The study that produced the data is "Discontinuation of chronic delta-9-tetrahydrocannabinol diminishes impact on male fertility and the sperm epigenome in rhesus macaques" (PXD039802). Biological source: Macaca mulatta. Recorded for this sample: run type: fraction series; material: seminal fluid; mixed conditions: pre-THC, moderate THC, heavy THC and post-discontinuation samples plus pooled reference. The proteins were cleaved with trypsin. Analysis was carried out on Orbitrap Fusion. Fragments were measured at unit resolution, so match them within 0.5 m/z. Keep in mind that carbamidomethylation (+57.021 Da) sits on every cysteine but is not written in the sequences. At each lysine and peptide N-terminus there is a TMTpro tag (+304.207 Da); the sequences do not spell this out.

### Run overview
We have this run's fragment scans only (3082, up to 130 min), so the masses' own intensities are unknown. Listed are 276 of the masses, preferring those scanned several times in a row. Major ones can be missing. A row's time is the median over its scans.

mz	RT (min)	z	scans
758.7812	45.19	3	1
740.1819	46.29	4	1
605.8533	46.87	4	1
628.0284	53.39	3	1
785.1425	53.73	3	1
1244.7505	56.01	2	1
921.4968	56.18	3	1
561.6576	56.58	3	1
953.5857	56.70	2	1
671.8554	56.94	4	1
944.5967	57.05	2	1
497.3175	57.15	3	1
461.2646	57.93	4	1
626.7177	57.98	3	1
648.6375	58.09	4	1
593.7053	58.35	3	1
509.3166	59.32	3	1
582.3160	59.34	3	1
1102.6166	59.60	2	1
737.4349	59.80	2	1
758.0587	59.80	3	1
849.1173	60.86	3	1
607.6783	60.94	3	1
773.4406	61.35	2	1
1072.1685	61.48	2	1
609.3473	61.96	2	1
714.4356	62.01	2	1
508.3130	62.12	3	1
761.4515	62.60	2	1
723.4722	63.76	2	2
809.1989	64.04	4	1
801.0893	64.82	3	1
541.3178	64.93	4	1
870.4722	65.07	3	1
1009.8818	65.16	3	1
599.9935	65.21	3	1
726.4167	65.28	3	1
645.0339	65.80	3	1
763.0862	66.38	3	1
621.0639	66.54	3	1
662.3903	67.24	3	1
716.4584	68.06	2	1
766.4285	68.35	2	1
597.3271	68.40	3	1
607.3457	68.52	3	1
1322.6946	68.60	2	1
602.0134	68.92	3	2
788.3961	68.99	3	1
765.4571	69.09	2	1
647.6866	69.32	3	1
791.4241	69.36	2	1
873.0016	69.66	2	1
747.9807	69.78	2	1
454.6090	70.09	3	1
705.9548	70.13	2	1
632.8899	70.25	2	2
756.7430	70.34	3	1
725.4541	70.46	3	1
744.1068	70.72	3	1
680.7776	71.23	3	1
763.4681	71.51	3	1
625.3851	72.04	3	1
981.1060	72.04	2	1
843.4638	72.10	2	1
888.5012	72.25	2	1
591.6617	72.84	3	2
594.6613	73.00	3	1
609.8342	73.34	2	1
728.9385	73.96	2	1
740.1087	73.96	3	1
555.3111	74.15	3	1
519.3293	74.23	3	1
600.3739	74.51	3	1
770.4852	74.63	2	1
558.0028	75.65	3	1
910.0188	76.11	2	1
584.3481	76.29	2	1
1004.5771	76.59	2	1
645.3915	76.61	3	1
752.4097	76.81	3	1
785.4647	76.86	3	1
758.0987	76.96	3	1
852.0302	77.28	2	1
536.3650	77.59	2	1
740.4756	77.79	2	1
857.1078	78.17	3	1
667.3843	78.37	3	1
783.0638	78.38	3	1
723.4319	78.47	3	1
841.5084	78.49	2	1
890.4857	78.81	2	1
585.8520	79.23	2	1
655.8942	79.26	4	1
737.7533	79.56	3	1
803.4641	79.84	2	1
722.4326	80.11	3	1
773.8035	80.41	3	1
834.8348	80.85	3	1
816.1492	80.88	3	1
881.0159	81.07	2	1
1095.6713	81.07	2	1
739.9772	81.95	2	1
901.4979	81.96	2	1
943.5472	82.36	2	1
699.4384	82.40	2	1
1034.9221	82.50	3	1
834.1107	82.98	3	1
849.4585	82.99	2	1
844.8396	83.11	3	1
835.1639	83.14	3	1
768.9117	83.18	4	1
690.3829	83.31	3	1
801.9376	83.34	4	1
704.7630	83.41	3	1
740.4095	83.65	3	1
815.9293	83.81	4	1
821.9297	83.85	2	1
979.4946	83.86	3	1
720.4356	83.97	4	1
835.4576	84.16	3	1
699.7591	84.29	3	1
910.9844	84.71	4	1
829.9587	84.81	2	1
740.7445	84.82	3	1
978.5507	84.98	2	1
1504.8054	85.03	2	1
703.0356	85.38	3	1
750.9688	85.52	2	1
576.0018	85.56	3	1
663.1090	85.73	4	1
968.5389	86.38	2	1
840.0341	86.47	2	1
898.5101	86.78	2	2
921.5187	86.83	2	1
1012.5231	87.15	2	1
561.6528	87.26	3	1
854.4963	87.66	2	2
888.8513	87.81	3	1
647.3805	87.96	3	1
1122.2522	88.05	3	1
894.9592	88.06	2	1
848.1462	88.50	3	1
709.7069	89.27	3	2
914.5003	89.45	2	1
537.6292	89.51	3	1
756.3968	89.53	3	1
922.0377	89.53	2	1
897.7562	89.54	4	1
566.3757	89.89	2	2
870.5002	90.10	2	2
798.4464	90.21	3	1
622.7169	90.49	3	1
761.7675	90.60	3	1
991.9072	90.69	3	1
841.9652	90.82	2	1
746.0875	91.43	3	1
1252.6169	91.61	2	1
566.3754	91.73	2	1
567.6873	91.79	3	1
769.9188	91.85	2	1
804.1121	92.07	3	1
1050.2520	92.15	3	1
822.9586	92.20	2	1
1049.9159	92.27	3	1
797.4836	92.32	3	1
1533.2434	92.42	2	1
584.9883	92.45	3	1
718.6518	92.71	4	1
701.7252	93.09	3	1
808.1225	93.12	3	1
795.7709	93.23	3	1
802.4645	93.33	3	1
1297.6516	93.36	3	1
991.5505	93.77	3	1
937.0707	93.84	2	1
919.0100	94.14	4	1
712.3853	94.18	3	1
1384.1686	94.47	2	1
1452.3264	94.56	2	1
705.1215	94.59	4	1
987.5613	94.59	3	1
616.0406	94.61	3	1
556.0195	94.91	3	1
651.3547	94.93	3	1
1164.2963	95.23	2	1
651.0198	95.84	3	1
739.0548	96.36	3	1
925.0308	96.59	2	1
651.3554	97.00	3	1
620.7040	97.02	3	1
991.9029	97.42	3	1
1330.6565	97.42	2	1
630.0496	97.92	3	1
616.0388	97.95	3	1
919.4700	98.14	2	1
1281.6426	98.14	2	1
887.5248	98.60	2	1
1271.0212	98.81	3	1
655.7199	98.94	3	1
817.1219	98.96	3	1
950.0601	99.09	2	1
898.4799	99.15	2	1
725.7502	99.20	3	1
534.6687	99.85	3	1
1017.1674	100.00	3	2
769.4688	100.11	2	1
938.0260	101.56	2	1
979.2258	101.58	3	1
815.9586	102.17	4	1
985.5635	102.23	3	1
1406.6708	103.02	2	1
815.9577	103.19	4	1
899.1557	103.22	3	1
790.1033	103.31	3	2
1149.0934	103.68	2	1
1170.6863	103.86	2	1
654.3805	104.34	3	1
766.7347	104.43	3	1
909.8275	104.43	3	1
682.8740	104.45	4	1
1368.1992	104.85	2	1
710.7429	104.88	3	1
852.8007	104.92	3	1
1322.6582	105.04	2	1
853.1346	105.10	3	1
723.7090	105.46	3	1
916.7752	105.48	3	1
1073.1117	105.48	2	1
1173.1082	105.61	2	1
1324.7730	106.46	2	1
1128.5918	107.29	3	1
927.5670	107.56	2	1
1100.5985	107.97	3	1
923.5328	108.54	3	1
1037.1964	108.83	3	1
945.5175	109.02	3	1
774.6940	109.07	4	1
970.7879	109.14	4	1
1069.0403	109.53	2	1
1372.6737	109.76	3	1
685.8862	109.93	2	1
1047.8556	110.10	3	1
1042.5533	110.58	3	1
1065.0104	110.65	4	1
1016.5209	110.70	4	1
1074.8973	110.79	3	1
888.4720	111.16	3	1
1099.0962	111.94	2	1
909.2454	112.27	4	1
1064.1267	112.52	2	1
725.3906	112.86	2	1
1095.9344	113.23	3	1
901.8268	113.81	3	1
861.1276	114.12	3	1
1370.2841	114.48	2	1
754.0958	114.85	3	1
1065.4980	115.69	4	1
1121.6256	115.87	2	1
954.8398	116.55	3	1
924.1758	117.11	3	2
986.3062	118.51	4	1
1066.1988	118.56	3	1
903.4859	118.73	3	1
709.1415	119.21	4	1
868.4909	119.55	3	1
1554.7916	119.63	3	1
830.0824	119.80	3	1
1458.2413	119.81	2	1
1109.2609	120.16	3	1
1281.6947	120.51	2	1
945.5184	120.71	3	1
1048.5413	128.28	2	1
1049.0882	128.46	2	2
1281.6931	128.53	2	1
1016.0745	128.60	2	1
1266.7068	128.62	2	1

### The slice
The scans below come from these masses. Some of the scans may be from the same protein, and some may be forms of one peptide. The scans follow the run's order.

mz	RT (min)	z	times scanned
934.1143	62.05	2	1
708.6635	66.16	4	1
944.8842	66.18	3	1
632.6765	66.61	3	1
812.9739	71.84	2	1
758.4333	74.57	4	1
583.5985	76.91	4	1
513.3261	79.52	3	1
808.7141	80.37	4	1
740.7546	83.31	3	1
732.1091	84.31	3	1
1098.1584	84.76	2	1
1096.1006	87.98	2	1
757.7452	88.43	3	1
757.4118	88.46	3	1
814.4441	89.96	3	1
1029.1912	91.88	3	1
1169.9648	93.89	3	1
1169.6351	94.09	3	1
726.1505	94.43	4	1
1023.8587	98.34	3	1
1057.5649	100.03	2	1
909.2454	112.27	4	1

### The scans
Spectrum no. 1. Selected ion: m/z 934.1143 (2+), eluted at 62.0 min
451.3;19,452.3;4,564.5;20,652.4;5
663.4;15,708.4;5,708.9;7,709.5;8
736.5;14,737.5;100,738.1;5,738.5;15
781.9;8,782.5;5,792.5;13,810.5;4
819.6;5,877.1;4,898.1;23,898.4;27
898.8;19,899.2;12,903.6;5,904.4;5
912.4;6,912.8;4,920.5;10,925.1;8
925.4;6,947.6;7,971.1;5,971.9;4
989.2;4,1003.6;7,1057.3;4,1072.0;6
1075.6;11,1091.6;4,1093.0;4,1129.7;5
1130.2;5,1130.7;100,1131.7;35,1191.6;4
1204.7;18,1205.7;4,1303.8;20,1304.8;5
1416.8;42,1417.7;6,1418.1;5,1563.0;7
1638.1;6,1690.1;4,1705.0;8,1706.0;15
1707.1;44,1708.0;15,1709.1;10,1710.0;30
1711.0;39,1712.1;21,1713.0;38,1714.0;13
Proposed peptide: KPIQEVLK, 0.99
Explained peaks:
y1 451.3
y1 iso1 452.3
y2 564.5
b6++ 652.4
y3 663.4
b7++ 708.9
a1 709.5
b1 737.5
y4 792.5
y5-NH3 903.6
y5 920.5
p-H2O++ 925.1
b3 947.6
b4 1075.6
y7 1130.7
y7 iso1 1131.7
b5 1204.7
b5 iso1 1205.7
b6 1303.8
b6 iso1 1304.8
b7 1416.8
b7 iso1 1417.7

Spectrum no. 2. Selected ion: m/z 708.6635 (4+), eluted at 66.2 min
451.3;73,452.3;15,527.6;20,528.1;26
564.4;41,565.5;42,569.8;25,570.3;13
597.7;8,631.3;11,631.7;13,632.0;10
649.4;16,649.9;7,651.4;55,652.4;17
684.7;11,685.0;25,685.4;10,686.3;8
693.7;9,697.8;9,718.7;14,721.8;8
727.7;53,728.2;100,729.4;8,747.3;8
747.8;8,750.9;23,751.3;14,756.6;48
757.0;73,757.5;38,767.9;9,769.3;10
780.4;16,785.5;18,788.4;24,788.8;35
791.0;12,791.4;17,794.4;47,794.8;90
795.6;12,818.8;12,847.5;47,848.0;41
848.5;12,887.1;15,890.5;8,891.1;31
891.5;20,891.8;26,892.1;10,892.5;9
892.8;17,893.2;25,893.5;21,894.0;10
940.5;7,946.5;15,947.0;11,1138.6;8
Proposed peptide: RYAGLKPGELPTCESLK, 0.99
Explained peaks:
y1 451.3
y1 iso1 452.3
y2 564.4
b10+++ 565.5
b6++ 649.4
y3 651.4
y3 iso1 652.4
b15+++ 757.0
y11++ 767.9
y4 780.4
b9++ 791.0
b16+++ 794.8
b10++ 847.5
y5 940.5
b12++ 946.5
y7 1138.6

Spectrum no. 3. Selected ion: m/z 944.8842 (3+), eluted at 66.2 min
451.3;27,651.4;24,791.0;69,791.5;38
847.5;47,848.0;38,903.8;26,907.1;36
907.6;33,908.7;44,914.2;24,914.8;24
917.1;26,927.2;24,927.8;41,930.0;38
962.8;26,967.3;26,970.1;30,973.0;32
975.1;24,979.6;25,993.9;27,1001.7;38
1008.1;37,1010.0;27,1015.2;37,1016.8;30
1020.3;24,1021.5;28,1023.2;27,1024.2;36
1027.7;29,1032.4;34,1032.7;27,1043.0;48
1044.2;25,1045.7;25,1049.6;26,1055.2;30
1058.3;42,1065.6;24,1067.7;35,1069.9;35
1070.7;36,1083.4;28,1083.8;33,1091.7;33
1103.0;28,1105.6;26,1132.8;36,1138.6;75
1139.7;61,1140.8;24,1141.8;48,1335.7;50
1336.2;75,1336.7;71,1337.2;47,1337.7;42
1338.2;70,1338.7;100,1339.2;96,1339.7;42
Proposed peptide: RYAGLKPGELPTCESLK selected as M+1, 0.50
Explained peaks:
y1 451.3
y3 651.4
b9++ 791.0
b10++ 848.0
y12-H2O++ 975.1
y7 1138.6
y7 iso1 1139.7

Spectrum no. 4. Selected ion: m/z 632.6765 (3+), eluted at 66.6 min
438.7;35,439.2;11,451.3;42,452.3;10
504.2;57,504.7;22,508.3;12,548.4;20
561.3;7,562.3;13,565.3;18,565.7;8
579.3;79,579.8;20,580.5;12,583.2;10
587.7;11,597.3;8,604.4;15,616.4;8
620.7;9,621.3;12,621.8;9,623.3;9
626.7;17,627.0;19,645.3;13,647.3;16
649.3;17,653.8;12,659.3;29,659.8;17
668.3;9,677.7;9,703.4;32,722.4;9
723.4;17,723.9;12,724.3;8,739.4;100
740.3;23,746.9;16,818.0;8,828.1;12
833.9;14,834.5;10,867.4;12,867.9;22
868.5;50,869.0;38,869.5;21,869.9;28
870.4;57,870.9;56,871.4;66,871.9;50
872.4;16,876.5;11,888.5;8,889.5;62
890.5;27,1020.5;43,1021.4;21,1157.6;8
Proposed peptide: WLVGEMHCQK, 0.99
Explained peaks:
y4++ 438.7
y1 451.3
y1 iso1 452.3
y5++ 504.2
y2-H2O 561.3
y2-NH3 562.3
y2 579.3
y7++ 597.3
b2 604.4
p-H2O+++ 626.7
b8++ 659.3
b3 or y9++ 703.4
y3-NH3 722.4
b9++ 723.4
y3 739.4
y3 iso1 740.3
y4 876.5
b5 889.5
b5 iso1 890.5
b6 1020.5
b6 iso1 1021.4
b7 1157.6

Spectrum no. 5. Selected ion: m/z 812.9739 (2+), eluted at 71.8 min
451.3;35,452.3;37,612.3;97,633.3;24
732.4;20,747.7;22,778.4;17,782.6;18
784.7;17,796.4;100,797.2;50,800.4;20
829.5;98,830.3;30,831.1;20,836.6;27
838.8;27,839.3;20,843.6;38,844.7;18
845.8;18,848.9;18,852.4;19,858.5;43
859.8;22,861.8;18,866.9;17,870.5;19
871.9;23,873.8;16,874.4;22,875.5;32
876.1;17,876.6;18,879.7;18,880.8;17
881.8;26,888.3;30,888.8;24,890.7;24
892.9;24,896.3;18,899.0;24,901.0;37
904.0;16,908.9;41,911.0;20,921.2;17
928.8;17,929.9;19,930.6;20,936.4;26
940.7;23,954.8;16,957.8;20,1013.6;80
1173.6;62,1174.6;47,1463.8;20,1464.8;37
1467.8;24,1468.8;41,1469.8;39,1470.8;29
Proposed peptide: FCPSPPALK, 0.98
Explained peaks:
y1 451.3
b1 452.3
b2 612.3
y4 732.4
b4-H2O 778.4
b4 796.4
b4 iso1 797.2
y5 829.5
y5 iso1 830.3
y7 1013.6
y8 1173.6

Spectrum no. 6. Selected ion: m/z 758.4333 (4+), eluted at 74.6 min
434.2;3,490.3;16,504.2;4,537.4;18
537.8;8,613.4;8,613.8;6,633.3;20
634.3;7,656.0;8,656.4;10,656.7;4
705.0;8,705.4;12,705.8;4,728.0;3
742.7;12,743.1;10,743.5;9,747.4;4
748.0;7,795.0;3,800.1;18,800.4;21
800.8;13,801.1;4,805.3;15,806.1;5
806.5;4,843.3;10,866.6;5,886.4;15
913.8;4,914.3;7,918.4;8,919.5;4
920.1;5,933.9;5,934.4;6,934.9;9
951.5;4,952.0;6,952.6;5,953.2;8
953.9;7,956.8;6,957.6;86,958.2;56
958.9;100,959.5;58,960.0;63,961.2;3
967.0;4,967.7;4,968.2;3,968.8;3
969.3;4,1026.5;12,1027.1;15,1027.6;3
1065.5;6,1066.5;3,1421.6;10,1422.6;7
Proposed peptide: ELKPTKPMQFLGDEETVR, 0.99
Explained peaks:
b1 434.2
b3++ 490.3
y4 504.2
y5 633.3
y5 iso1 634.3
b9+++ 656.4
b10+++ 705.4
b11+++ 743.1
b13+++ 800.4
y7 805.3
b14+++ 843.3
b15+++ 886.4
y8 918.4
y8 iso1 919.5
a3 951.5
b17+++ 953.2
y15++ 1026.5
y9 1065.5
y9 iso1 1066.5
y12 1421.6
y12 iso1 1422.6

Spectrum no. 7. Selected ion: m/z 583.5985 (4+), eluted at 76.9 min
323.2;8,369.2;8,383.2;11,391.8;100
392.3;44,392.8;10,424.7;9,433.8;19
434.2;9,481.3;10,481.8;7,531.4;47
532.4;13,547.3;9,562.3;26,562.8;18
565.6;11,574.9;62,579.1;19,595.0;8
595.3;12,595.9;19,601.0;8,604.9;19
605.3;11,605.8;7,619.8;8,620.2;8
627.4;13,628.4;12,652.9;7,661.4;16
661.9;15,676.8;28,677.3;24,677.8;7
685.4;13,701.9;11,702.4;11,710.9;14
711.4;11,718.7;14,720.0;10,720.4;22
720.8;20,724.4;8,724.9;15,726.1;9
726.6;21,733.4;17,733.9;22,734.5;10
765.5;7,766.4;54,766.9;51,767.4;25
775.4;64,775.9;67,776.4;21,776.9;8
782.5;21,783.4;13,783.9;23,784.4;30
Proposed peptide: LIPHTINDLVEPPKH, 0.99
Explained peaks:
y4++ 391.8
b2 531.4
b2 iso1 532.4
y7++ 562.3
b8++ 604.9
y8++ 619.8
b9++ 661.4
y9++ 676.8
y3 685.4
b10++ 710.9
y10-H2O++ 724.4
y10++ 733.4
b11-H2O++ 766.4
b11++ 775.9
y4 782.5
y4 iso1 783.4
y11++ 784.4

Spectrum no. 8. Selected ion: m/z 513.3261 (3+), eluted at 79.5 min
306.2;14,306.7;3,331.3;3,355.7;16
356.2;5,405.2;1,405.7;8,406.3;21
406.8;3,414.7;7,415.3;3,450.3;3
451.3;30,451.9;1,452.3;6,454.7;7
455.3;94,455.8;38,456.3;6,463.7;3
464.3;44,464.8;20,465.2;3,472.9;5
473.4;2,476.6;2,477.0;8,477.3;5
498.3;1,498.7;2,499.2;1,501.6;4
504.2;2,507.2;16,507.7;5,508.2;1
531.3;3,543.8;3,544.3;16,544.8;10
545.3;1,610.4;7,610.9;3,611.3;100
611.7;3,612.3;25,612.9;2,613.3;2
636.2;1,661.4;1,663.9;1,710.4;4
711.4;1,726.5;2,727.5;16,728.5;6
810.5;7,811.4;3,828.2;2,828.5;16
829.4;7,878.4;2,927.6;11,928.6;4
Proposed peptide: ILPVTVCK, 0.99
Explained peaks:
y2++ 306.2
y4++ 406.3
b5++ 414.7
y1 451.3
b6-H2O++ 455.3
y5++ 455.8
b6++ 464.3
p-H2O+++ 507.2
b2 531.3
b7++ 544.3
y2 611.3
y3 710.4
y3 iso1 711.4
b4 727.5
b4 iso1 728.5
b5-H2O 810.5
b5 828.5
b5 iso1 829.4
b6 927.6
b6 iso1 928.6

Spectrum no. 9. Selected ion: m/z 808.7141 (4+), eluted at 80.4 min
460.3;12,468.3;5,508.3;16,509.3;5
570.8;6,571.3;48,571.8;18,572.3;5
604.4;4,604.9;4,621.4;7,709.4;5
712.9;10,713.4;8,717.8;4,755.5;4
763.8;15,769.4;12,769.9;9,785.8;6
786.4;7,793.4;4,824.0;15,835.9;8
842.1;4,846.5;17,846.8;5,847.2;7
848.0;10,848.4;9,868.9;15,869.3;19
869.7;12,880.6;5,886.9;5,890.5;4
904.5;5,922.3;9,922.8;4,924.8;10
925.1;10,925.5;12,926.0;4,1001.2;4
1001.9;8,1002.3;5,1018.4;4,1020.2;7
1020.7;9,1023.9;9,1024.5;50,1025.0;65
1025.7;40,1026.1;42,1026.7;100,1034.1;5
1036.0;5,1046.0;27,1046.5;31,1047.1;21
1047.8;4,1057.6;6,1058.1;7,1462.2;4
Proposed peptide: YAGLKPGELPTCESLKDTIAR, 0.99
Explained peaks:
y4 460.3
b1 468.3
b5++ 571.3
y8++ 604.4
b4 709.4
b8++ 712.9
b9++ 769.4
y12++ 848.0
b11++ 868.9
y13++ 904.5
y20+++ 922.3
b17+++ 925.1
y16++ 1046.5

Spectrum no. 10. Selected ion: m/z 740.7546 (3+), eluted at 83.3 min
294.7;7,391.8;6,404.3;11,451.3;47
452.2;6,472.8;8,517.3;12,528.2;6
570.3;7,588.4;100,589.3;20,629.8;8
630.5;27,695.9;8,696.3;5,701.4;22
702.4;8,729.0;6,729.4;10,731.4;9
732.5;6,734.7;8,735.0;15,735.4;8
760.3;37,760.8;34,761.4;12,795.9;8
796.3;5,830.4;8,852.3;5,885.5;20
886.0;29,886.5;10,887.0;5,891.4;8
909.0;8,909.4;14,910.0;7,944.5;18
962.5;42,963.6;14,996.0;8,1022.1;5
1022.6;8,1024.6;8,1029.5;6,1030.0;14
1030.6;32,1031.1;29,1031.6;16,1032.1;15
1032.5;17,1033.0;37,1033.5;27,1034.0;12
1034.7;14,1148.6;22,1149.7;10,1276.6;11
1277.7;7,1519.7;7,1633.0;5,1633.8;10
Proposed peptide: VLITCAWQNEIHK, 0.99
Explained peaks:
y2++ 294.7
b1 404.3
y1 451.3
y1 iso1 452.2
b2 517.3
y2-H2O 570.3
y2 588.4
y2 iso1 589.3
y7++ or b8-H2O++ 629.8
b3 630.5
b9++ 695.9
y3 701.4
y3 iso1 702.4
b4 731.4
p-H2O+++ 735.0
b10++ 760.3
y10++ 795.9
y4 830.4
y11++ 852.3
b12++ 885.5
b5 891.4
y12++ 909.4
y5 944.5
b6 962.5
b6 iso1 963.6
b7 1148.6
b7 iso1 1149.7
b8 1276.6
b8 iso1 1277.7
b10 1519.7
b11 1633.0

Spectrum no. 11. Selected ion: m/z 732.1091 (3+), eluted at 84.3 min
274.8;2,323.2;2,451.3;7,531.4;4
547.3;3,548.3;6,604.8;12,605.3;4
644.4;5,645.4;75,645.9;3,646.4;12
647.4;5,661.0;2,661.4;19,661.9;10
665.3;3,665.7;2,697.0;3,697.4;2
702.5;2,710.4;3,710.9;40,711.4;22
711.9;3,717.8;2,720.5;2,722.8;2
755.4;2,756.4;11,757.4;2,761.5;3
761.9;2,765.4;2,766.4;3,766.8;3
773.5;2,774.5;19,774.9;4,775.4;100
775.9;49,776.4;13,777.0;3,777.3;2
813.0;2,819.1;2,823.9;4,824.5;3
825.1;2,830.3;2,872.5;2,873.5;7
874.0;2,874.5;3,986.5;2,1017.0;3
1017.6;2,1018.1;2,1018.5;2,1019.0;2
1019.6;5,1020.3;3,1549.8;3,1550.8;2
Compared with scan 7, this peptide measures about 137.06 Da lighter. The peaks in common include that scan's b8++, b9++, b10++ and b11++. Moved by the same mass, divided by the ion's charge: scan 7's y3 to 548.3 (y2 here), y4 to 645.4 (y3 here), y4++ to 323.2 (y3++ here).
Proposed peptide: LIPHTINDLVEPPK, 0.99
Explained peaks:
y3++ 323.2
y1 451.3
b7++ 547.3
y2 548.3
b8++ 604.8
y3 645.4
b9++ 661.4
b10++ 710.9
y4-H2O 756.4
y4-H2O iso1 757.4
b4 765.4
b11-H2O++ 766.4
y4 774.5
b11++ 775.4
y5 873.5
y6 986.5

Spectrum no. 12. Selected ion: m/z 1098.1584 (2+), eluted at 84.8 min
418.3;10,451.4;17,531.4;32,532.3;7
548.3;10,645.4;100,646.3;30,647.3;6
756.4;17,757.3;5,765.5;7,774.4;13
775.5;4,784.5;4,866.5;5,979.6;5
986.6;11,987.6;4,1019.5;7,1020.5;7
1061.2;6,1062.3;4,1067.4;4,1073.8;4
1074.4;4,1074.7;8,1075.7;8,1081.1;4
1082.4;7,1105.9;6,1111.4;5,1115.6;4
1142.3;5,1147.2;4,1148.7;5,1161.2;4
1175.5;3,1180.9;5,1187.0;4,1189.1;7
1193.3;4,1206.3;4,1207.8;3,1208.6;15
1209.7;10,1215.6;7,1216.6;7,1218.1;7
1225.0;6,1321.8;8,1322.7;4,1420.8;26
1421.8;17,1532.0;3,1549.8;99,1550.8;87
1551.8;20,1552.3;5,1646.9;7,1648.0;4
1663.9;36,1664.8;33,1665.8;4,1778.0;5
Proposed peptide: LIPHTINDLVEPPK selected as M+1, 0.98
Explained peaks:
b1 418.3
y1 451.4
b2 531.4
b2 iso1 532.3
y2 548.3
y3 645.4
y3 iso1 646.3
y4-H2O 756.4
b4 765.5
y4 774.4
y4 iso1 775.5
b5 866.5
b6 979.6
y6 986.6
y6 iso1 987.6
b7-H2O 1075.7
b8 1208.6
b8 iso1 1209.7
y8 1215.6
b9 1321.8
b9 iso1 1322.7
b10 1420.8
b10 iso1 1421.8
b11-H2O 1532.0
b11 1549.8
b11 iso1 1550.8
y12 1663.9
y12 iso1 1664.8

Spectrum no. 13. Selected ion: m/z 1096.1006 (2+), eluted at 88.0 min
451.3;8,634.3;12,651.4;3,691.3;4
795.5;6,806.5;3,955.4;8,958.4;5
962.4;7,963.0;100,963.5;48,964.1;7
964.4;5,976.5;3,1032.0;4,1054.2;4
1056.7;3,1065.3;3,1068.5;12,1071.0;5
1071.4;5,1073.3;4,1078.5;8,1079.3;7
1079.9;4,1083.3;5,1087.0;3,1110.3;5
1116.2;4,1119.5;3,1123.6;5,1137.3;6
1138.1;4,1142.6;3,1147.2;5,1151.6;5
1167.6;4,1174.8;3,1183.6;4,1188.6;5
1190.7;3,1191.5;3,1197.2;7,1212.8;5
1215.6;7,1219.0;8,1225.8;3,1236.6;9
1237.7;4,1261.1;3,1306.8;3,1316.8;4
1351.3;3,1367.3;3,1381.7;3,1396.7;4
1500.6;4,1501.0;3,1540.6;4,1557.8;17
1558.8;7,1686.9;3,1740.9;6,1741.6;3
Proposed peptide: SLEGPSTFLCGSSLK, 0.99
Explained peaks:
y1 451.3
b3 634.3
y3 651.4
b4 691.3
y5 795.5
y6 955.4
b7-H2O 958.4
b7 976.5
y7 1068.5
p-H2O++ 1087.0
b8 1123.6
y8 1215.6
b9 1236.6
b9 iso1 1237.7
y9 1316.8
b10 1396.7
y12 1557.8
y12 iso1 1558.8
y13 1686.9
b14 1740.9

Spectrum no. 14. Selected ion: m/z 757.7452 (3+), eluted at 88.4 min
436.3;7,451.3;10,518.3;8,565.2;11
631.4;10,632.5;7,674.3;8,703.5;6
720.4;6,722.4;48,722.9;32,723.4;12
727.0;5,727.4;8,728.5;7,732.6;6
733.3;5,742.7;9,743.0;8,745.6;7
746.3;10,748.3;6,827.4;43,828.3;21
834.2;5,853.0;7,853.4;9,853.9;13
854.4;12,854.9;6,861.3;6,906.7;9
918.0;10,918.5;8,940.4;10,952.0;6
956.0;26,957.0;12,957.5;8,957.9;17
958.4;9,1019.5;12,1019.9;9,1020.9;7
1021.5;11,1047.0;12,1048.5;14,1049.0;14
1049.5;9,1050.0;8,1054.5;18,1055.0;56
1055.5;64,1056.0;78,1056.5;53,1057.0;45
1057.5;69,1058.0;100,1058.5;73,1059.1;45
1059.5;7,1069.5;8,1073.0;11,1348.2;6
Proposed peptide: MEFDICYTSVLKR selected as M+1, 0.65
Explained peaks:
b1 436.3
b2 565.2
y3-NH3 703.5
y3 720.4
y9++ 722.4
b4 827.4
b4 iso1 828.3
y11++ 853.9
y5 906.7
y12++ 918.0
b5 940.4
b12++ 1048.5

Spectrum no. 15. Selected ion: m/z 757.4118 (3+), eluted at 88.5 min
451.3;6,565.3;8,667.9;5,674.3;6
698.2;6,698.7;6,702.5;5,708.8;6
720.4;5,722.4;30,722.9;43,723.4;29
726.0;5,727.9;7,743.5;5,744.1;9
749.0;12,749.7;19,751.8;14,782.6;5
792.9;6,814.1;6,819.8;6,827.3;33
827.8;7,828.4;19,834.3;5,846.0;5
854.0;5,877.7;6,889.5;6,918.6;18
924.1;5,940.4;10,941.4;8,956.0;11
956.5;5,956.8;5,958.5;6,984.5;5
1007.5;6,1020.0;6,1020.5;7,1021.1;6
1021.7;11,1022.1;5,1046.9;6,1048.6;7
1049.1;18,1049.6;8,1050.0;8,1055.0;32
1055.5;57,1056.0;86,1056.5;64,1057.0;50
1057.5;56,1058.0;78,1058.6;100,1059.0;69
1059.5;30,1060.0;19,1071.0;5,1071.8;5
Proposed peptide: MEFDICYTSVLKR, 0.90
Explained peaks:
b2 565.3
y3 720.4
y9++ 722.9
b4 827.3
b5 940.4
y6 1007.5
b12++ 1048.6

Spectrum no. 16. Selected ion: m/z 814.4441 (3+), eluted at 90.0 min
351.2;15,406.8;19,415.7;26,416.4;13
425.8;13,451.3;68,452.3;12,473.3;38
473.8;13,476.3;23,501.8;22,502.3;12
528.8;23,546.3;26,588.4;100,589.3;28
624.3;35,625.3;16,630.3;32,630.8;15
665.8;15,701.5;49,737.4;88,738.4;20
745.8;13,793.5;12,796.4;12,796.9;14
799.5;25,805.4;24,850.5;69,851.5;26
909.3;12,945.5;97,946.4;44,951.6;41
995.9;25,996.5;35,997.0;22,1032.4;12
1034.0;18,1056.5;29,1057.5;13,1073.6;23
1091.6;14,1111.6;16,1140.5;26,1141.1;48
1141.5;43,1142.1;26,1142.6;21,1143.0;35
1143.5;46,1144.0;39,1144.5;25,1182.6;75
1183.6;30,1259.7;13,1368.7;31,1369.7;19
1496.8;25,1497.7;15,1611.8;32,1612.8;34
Relative to scan 10, this peptide measures about 221.07 Da heavier. The peaks in common include that scan's y1, y2, y3 and y12++. Moved by the same mass, divided by the ion's charge: scan 10's b12++ to 996.5 (b14++ here).
Proposed peptide: GYVLITCAWQN[Deamidated]EIHK, 0.95
Explained peaks:
y3++ 351.2
y4++ 415.7
b5++ 425.8
y1 451.3
y1 iso1 452.3
y5++ 473.3
b6++ 476.3
y2 588.4
y2 iso1 589.3
b3 624.3
b3 iso1 625.3
y7++ 630.3
y8++ 665.8
y3 701.5
b4 737.4
b4 iso1 738.4
y9++ 745.8
y10++ 796.9
b5 850.5
b5 iso1 851.5
y12++ 909.3
y5 945.5
y5 iso1 946.4
b6 951.6
b14++ 996.5
y6-NH3 1056.5
y6-NH3 iso1 1057.5
y6 1073.6
b7 1111.6
b8 1182.6
b8 iso1 1183.6
y7 1259.7
b9 1368.7
b9 iso1 1369.7
b10 1496.8
b10 iso1 1497.7
b11 1611.8
b11 iso1 1612.8

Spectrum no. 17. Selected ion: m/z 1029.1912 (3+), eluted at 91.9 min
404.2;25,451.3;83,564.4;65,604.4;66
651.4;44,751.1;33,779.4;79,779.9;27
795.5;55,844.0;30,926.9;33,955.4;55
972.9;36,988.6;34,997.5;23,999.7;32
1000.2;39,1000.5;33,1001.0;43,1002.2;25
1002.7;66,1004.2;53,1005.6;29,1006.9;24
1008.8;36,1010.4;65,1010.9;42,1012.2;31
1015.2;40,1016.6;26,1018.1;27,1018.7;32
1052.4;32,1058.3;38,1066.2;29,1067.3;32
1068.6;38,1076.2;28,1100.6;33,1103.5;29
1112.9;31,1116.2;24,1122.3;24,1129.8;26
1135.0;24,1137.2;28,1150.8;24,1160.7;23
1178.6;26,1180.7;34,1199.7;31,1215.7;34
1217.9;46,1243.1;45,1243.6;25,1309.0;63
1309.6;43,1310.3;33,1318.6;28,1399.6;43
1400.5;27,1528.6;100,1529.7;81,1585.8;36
Relative to scan 13, this peptide measures about 894.37 Da heavier. Recurring here: that scan's y1, y3, y5, y6, y7 and y8. Shifted by that mass: scan 13's b3 to 1528.6 (b12 here), b4 to 1585.8 (b13 here).
Proposed peptide: VTVSCSGGM[Oxidation]SLEGPSTFLCGSSLK, 0.99
Explained peaks:
b1 404.2
y1 451.3
y2 564.4
b3 604.4
y3 651.4
y11++ 751.1
y12++ 779.4
y5 795.5
y13++ 844.0
b16-H2O++ 926.9
y6 955.4
b17-H2O++ 1000.5
b8 1052.4
b18++ 1066.2
y7 1068.6
b19-H2O++ 1137.2
b9 1199.7
y8 1215.7
b21++ 1217.9
b23++ 1318.6
b11 1399.6
b11 iso1 1400.5
b12 1528.6
b12 iso1 1529.7
b13 1585.8

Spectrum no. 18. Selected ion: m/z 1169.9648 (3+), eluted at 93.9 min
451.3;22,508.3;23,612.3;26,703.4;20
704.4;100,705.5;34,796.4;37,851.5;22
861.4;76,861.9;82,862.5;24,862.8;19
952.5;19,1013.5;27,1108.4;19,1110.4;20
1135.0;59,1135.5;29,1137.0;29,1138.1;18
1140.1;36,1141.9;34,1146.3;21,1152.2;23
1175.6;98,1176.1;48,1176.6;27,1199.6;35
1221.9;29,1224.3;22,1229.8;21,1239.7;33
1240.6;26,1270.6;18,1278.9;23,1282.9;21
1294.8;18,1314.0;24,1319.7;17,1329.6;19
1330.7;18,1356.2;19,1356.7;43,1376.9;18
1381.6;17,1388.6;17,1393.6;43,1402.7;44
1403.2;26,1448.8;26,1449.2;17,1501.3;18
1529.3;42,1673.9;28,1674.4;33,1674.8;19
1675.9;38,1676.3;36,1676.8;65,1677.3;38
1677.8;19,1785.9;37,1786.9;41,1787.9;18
Against scan 5, this peptide measures about 1882.94 Da heavier. Shared peaks include that scan's b2, b4 and y1.
Proposed peptide: FCPSPPALKDGFVQ[Deamidated]DEGTTFPVGK, 0.50
Explained peaks:
y1 451.3
y2 508.3
b2 612.3
y4 704.4
y4 iso1 705.5
b4 796.4
y5 851.5
b10++ 861.9
y6 952.5
b13++ or y23-H2O+++ 1013.5
b15++ 1135.0
b16++ 1199.6
y17++ 1224.3
y9 1239.7
y9 iso1 1240.6
b18++ 1278.9
b19++ 1329.6
y20++ 1356.7
b20++ 1402.7
y22++ 1448.8
b22++ 1501.3

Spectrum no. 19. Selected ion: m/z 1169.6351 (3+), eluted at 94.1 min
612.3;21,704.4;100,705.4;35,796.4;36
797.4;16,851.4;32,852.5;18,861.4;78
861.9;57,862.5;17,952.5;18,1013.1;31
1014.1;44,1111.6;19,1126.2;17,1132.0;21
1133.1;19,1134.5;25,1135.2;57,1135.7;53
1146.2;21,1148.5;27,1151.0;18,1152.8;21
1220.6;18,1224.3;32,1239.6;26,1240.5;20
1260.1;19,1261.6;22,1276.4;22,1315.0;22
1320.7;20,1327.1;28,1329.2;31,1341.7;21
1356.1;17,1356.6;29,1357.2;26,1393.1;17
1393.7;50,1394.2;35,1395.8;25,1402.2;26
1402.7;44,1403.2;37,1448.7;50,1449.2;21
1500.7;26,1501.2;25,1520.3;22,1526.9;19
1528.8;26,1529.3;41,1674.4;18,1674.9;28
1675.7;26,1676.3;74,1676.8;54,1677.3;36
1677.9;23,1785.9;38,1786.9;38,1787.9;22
Proposed peptide: FCPSPPALKDGFVQDEGTTFPVGK, 0.90
Explained peaks:
b2 612.3
y4 704.4
y4 iso1 705.4
b4 796.4
b4 iso1 797.4
y5 851.4
y5 iso1 852.5
b10++ 861.4
y6 952.5
b13++ 1013.1
b15++ 1134.5
y9 1239.6
y9 iso1 1240.5
b19++ 1329.2
y20++ 1356.6
b20-H2O++ 1393.1
b20++ 1402.7
y22++ 1448.7
b22++ 1500.7
b23++ 1529.3
y14 1785.9
y14 iso1 1786.9

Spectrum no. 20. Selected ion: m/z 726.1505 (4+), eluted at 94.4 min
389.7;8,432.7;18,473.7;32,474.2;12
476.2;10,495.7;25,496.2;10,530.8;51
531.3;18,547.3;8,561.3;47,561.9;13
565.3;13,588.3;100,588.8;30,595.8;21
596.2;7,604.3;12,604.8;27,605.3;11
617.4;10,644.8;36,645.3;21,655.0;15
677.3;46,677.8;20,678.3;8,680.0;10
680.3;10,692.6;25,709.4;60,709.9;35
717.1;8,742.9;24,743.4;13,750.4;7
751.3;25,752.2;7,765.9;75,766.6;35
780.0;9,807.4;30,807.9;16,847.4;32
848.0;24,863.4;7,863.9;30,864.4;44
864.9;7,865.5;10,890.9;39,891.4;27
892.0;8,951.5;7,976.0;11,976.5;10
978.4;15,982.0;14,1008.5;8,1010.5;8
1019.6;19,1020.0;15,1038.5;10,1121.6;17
Proposed peptide: GGGAGFISGLSYLELDNPAGNKR, 0.99
Explained peaks:
y4++ 389.7
y6++ 473.7
b3 476.2
y7++ 530.8
b4 547.3
b5 604.3
b11++ 604.8
y9++ 644.8
b12-H2O++ 677.3
y10++ 709.4
b13++ 742.9
b6 751.3
b6 iso1 752.2
y11++ 765.9
b14++ 807.4
y12++ 847.4
b15++ 863.9
b7 864.4
y13++ 890.9
b8 951.5
y15++ 976.0
b17++ 978.4
b9 1008.5
y16-H2O++ 1010.5
y16++ 1019.6
b10 1121.6

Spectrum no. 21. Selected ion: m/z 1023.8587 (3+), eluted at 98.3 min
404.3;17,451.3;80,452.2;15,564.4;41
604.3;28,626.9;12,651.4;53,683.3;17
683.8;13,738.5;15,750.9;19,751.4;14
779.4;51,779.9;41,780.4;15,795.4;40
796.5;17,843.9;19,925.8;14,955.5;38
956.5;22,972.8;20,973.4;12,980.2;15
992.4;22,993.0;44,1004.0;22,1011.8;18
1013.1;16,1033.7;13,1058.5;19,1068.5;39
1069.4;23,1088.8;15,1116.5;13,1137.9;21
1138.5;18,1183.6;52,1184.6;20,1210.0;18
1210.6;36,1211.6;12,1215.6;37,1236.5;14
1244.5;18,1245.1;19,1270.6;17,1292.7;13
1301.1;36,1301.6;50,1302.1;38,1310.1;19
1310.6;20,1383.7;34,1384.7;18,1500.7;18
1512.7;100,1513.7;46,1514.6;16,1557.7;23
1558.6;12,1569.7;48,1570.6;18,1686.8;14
Against scan 17, the neutral mass is about 16.00 Da lighter. The peaks in common include that scan's y3, y5, y6, y7, y8, y11++, y12++ and y13++. Shifted by that mass, divided by the ion's charge: that scan's b9 to 1183.6, b11 to 1383.7, b12 to 1512.7, b13 to 1569.7, b23++ to 1310.6.
Proposed peptide: VTVSCSGGMSLEGPSTFLCGSSLK, 0.99
Explained peaks:
b1 404.3
y1 451.3
y1 iso1 452.2
y2 564.4
b3 604.3
y3 651.4
y4 738.5
y11++ 750.9
y12++ 779.4
y5 795.4
y5 iso1 796.5
y13++ 843.9
y6 955.5
y6 iso1 956.5
b17-H2O++ 992.4
y7 1068.5
y7 iso1 1069.4
b19++ 1137.9
b9 1183.6
b9 iso1 1184.6
b21++ 1210.6
y8 1215.6
b22-H2O++ 1244.5
b10 1270.6
b23-H2O++ 1301.1
b23++ 1310.6
b11 1383.7
b11 iso1 1384.7
y11 1500.7
b12 1512.7
b12 iso1 1513.7
y12 1557.7
y12 iso1 1558.6
b13 1569.7
b13 iso1 1570.6
y13 1686.8

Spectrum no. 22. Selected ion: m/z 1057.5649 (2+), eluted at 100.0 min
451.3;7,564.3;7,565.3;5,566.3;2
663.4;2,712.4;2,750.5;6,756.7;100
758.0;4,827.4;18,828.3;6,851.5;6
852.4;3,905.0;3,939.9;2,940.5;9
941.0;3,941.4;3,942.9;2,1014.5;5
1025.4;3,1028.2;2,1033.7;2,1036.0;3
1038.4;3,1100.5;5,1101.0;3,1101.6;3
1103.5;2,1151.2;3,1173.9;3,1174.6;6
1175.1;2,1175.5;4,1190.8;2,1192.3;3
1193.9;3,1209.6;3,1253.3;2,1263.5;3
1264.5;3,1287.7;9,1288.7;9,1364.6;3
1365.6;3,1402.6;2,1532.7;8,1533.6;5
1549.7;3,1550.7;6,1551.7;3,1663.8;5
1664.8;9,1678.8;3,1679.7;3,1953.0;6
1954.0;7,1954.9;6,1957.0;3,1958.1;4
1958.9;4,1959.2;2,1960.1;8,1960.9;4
Relative to scan 15, the neutral mass is about 156.10 Da lighter. Recurring here: scan 15's b2, b4 and b5. Moved by the same mass: scan 15's y3 to 564.3 (y2 here), y6 to 851.5 (y5 here).
Proposed peptide: MEFDICYTSVLK, 0.99
Explained peaks:
y1 451.3
y2 564.3
b2 565.3
b2 iso1 566.3
y3 663.4
b3 712.4
y4 750.5
b4 827.4
b4 iso1 828.3
y5 851.5
y5 iso1 852.4
b5 940.5
y6 1014.5
b6 1100.5
y7 1174.6
b7 1263.5
b7 iso1 1264.5
y8 1287.7
y8 iso1 1288.7
b8 1364.6
b8 iso1 1365.6
y9 1402.6
b10-H2O 1532.7
b10-H2O iso1 1533.6
y10 1549.7
b10 1550.7
b10 iso1 1551.7
b11 1663.8
y11 1678.8
y11 iso1 1679.7

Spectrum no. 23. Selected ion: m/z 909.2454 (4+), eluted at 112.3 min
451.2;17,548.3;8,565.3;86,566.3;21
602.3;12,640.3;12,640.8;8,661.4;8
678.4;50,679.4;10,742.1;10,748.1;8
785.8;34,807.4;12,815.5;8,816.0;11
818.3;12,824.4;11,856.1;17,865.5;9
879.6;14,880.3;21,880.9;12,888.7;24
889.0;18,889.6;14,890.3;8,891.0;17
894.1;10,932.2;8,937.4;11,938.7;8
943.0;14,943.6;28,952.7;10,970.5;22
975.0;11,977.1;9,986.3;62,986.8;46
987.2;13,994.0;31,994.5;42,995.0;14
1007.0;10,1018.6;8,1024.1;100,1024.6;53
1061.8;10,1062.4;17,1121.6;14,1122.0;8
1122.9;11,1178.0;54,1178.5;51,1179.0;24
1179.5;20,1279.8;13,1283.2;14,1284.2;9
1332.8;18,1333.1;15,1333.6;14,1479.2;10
Proposed peptide: HLEGMSDQAIMELNLPTGIPIVYELNK, 0.90
Explained peaks:
y1 451.2
y2-NH3 548.3
y2 565.3
y2 iso1 566.3
y8++ 640.3
y3-NH3 661.4
y3 678.4
y3 iso1 679.4
y4 807.4
b13++ 880.3
b14++ 937.4
y5 970.5
b15++ 994.0
b18++ 1121.6
b19++ 1178.0
y8 1279.8
b21++ 1283.2
b22++ 1332.8
b24++ 1479.2

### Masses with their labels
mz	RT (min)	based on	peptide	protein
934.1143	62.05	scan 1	KPIQEVLK	Alcohol dehydrogenase 1B (class I), beta polypeptide (F6Y3V7)
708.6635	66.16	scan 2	RYAGLKPGELPTCESLK	PGAM2
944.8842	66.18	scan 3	RYAGLKPGELPTCESLK selected as M+1 (uncertain)	PGAM2, if the peptide is right
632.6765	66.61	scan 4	WLVGEMHCQK	Complement component C7 (A0A1D5Q0A8)
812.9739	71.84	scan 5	FCPSPPALK	Complement component C7 (A0A1D5Q0A8)
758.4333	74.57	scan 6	ELKPTKPMQFLGDEETVR	PGAM2
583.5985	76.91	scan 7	LIPHTINDLVEPPKH	RNASE9
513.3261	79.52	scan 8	ILPVTVCK	Complement component C7 (A0A1D5Q0A8)
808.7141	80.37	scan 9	YAGLKPGELPTCESLKDTIAR	PGAM2
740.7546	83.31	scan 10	VLITCAWQNEIHK	RNASE9
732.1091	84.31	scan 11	LIPHTINDLVEPPK	RNASE9
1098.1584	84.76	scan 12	LIPHTINDLVEPPK selected as M+1	RNASE9
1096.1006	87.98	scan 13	SLEGPSTFLCGSSLK	Complement component C7 (A0A1D5Q0A8)
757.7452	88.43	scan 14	MEFDICYTSVLKR selected as M+1 (uncertain)	PGAM2, if the peptide is right
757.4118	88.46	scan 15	MEFDICYTSVLKR	PGAM2
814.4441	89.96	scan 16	GYVLITCAWQN[Deamidated]EIHK	RNASE9
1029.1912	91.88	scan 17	VTVSCSGGM[Oxidation]SLEGPSTFLCGSSLK	Complement component C7 (A0A1D5Q0A8)
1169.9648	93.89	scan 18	FCPSPPALKDGFVQ[Deamidated]DEGTTFPVGK (uncertain)	Complement component C7 (A0A1D5Q0A8), if the peptide is right
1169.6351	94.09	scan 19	FCPSPPALKDGFVQDEGTTFPVGK	Complement component C7 (A0A1D5Q0A8)
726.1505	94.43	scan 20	GGGAGFISGLSYLELDNPAGNKR	Complement component C7 (A0A1D5Q0A8)
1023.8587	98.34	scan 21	VTVSCSGGMSLEGPSTFLCGSSLK	Complement component C7 (A0A1D5Q0A8)
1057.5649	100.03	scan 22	MEFDICYTSVLK	PGAM2
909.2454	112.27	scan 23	HLEGMSDQAIMELNLPTGIPIVYELNK	PGAM2

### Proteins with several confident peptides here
- Scans 2, 6, 9, 15, 22 and 23: 6 peptides of Phosphoglycerate mutase (PGAM2, G7MLE5). These scans cover residues 50-62, 141-162 and 196-240 of its 253 residues. Scans 3 and 14 may belong here too.
- Scans 4, 5, 8, 13, 17, 19, 20 and 21: 7 peptides of Complement component C7 (C7, A0A1D5Q0A8). These scans cover residues 391-413, 582-605, 631-640, 667-690 and 749-756 of its 855 residues. Scan 18 may belong here too.
- Scans 7, 10, 11, 12 and 16: 4 peptides of Inactive ribonuclease-like protein 9 (RNASE9, Q7YRH3). These scans cover residues 161-190 of its 204 residues.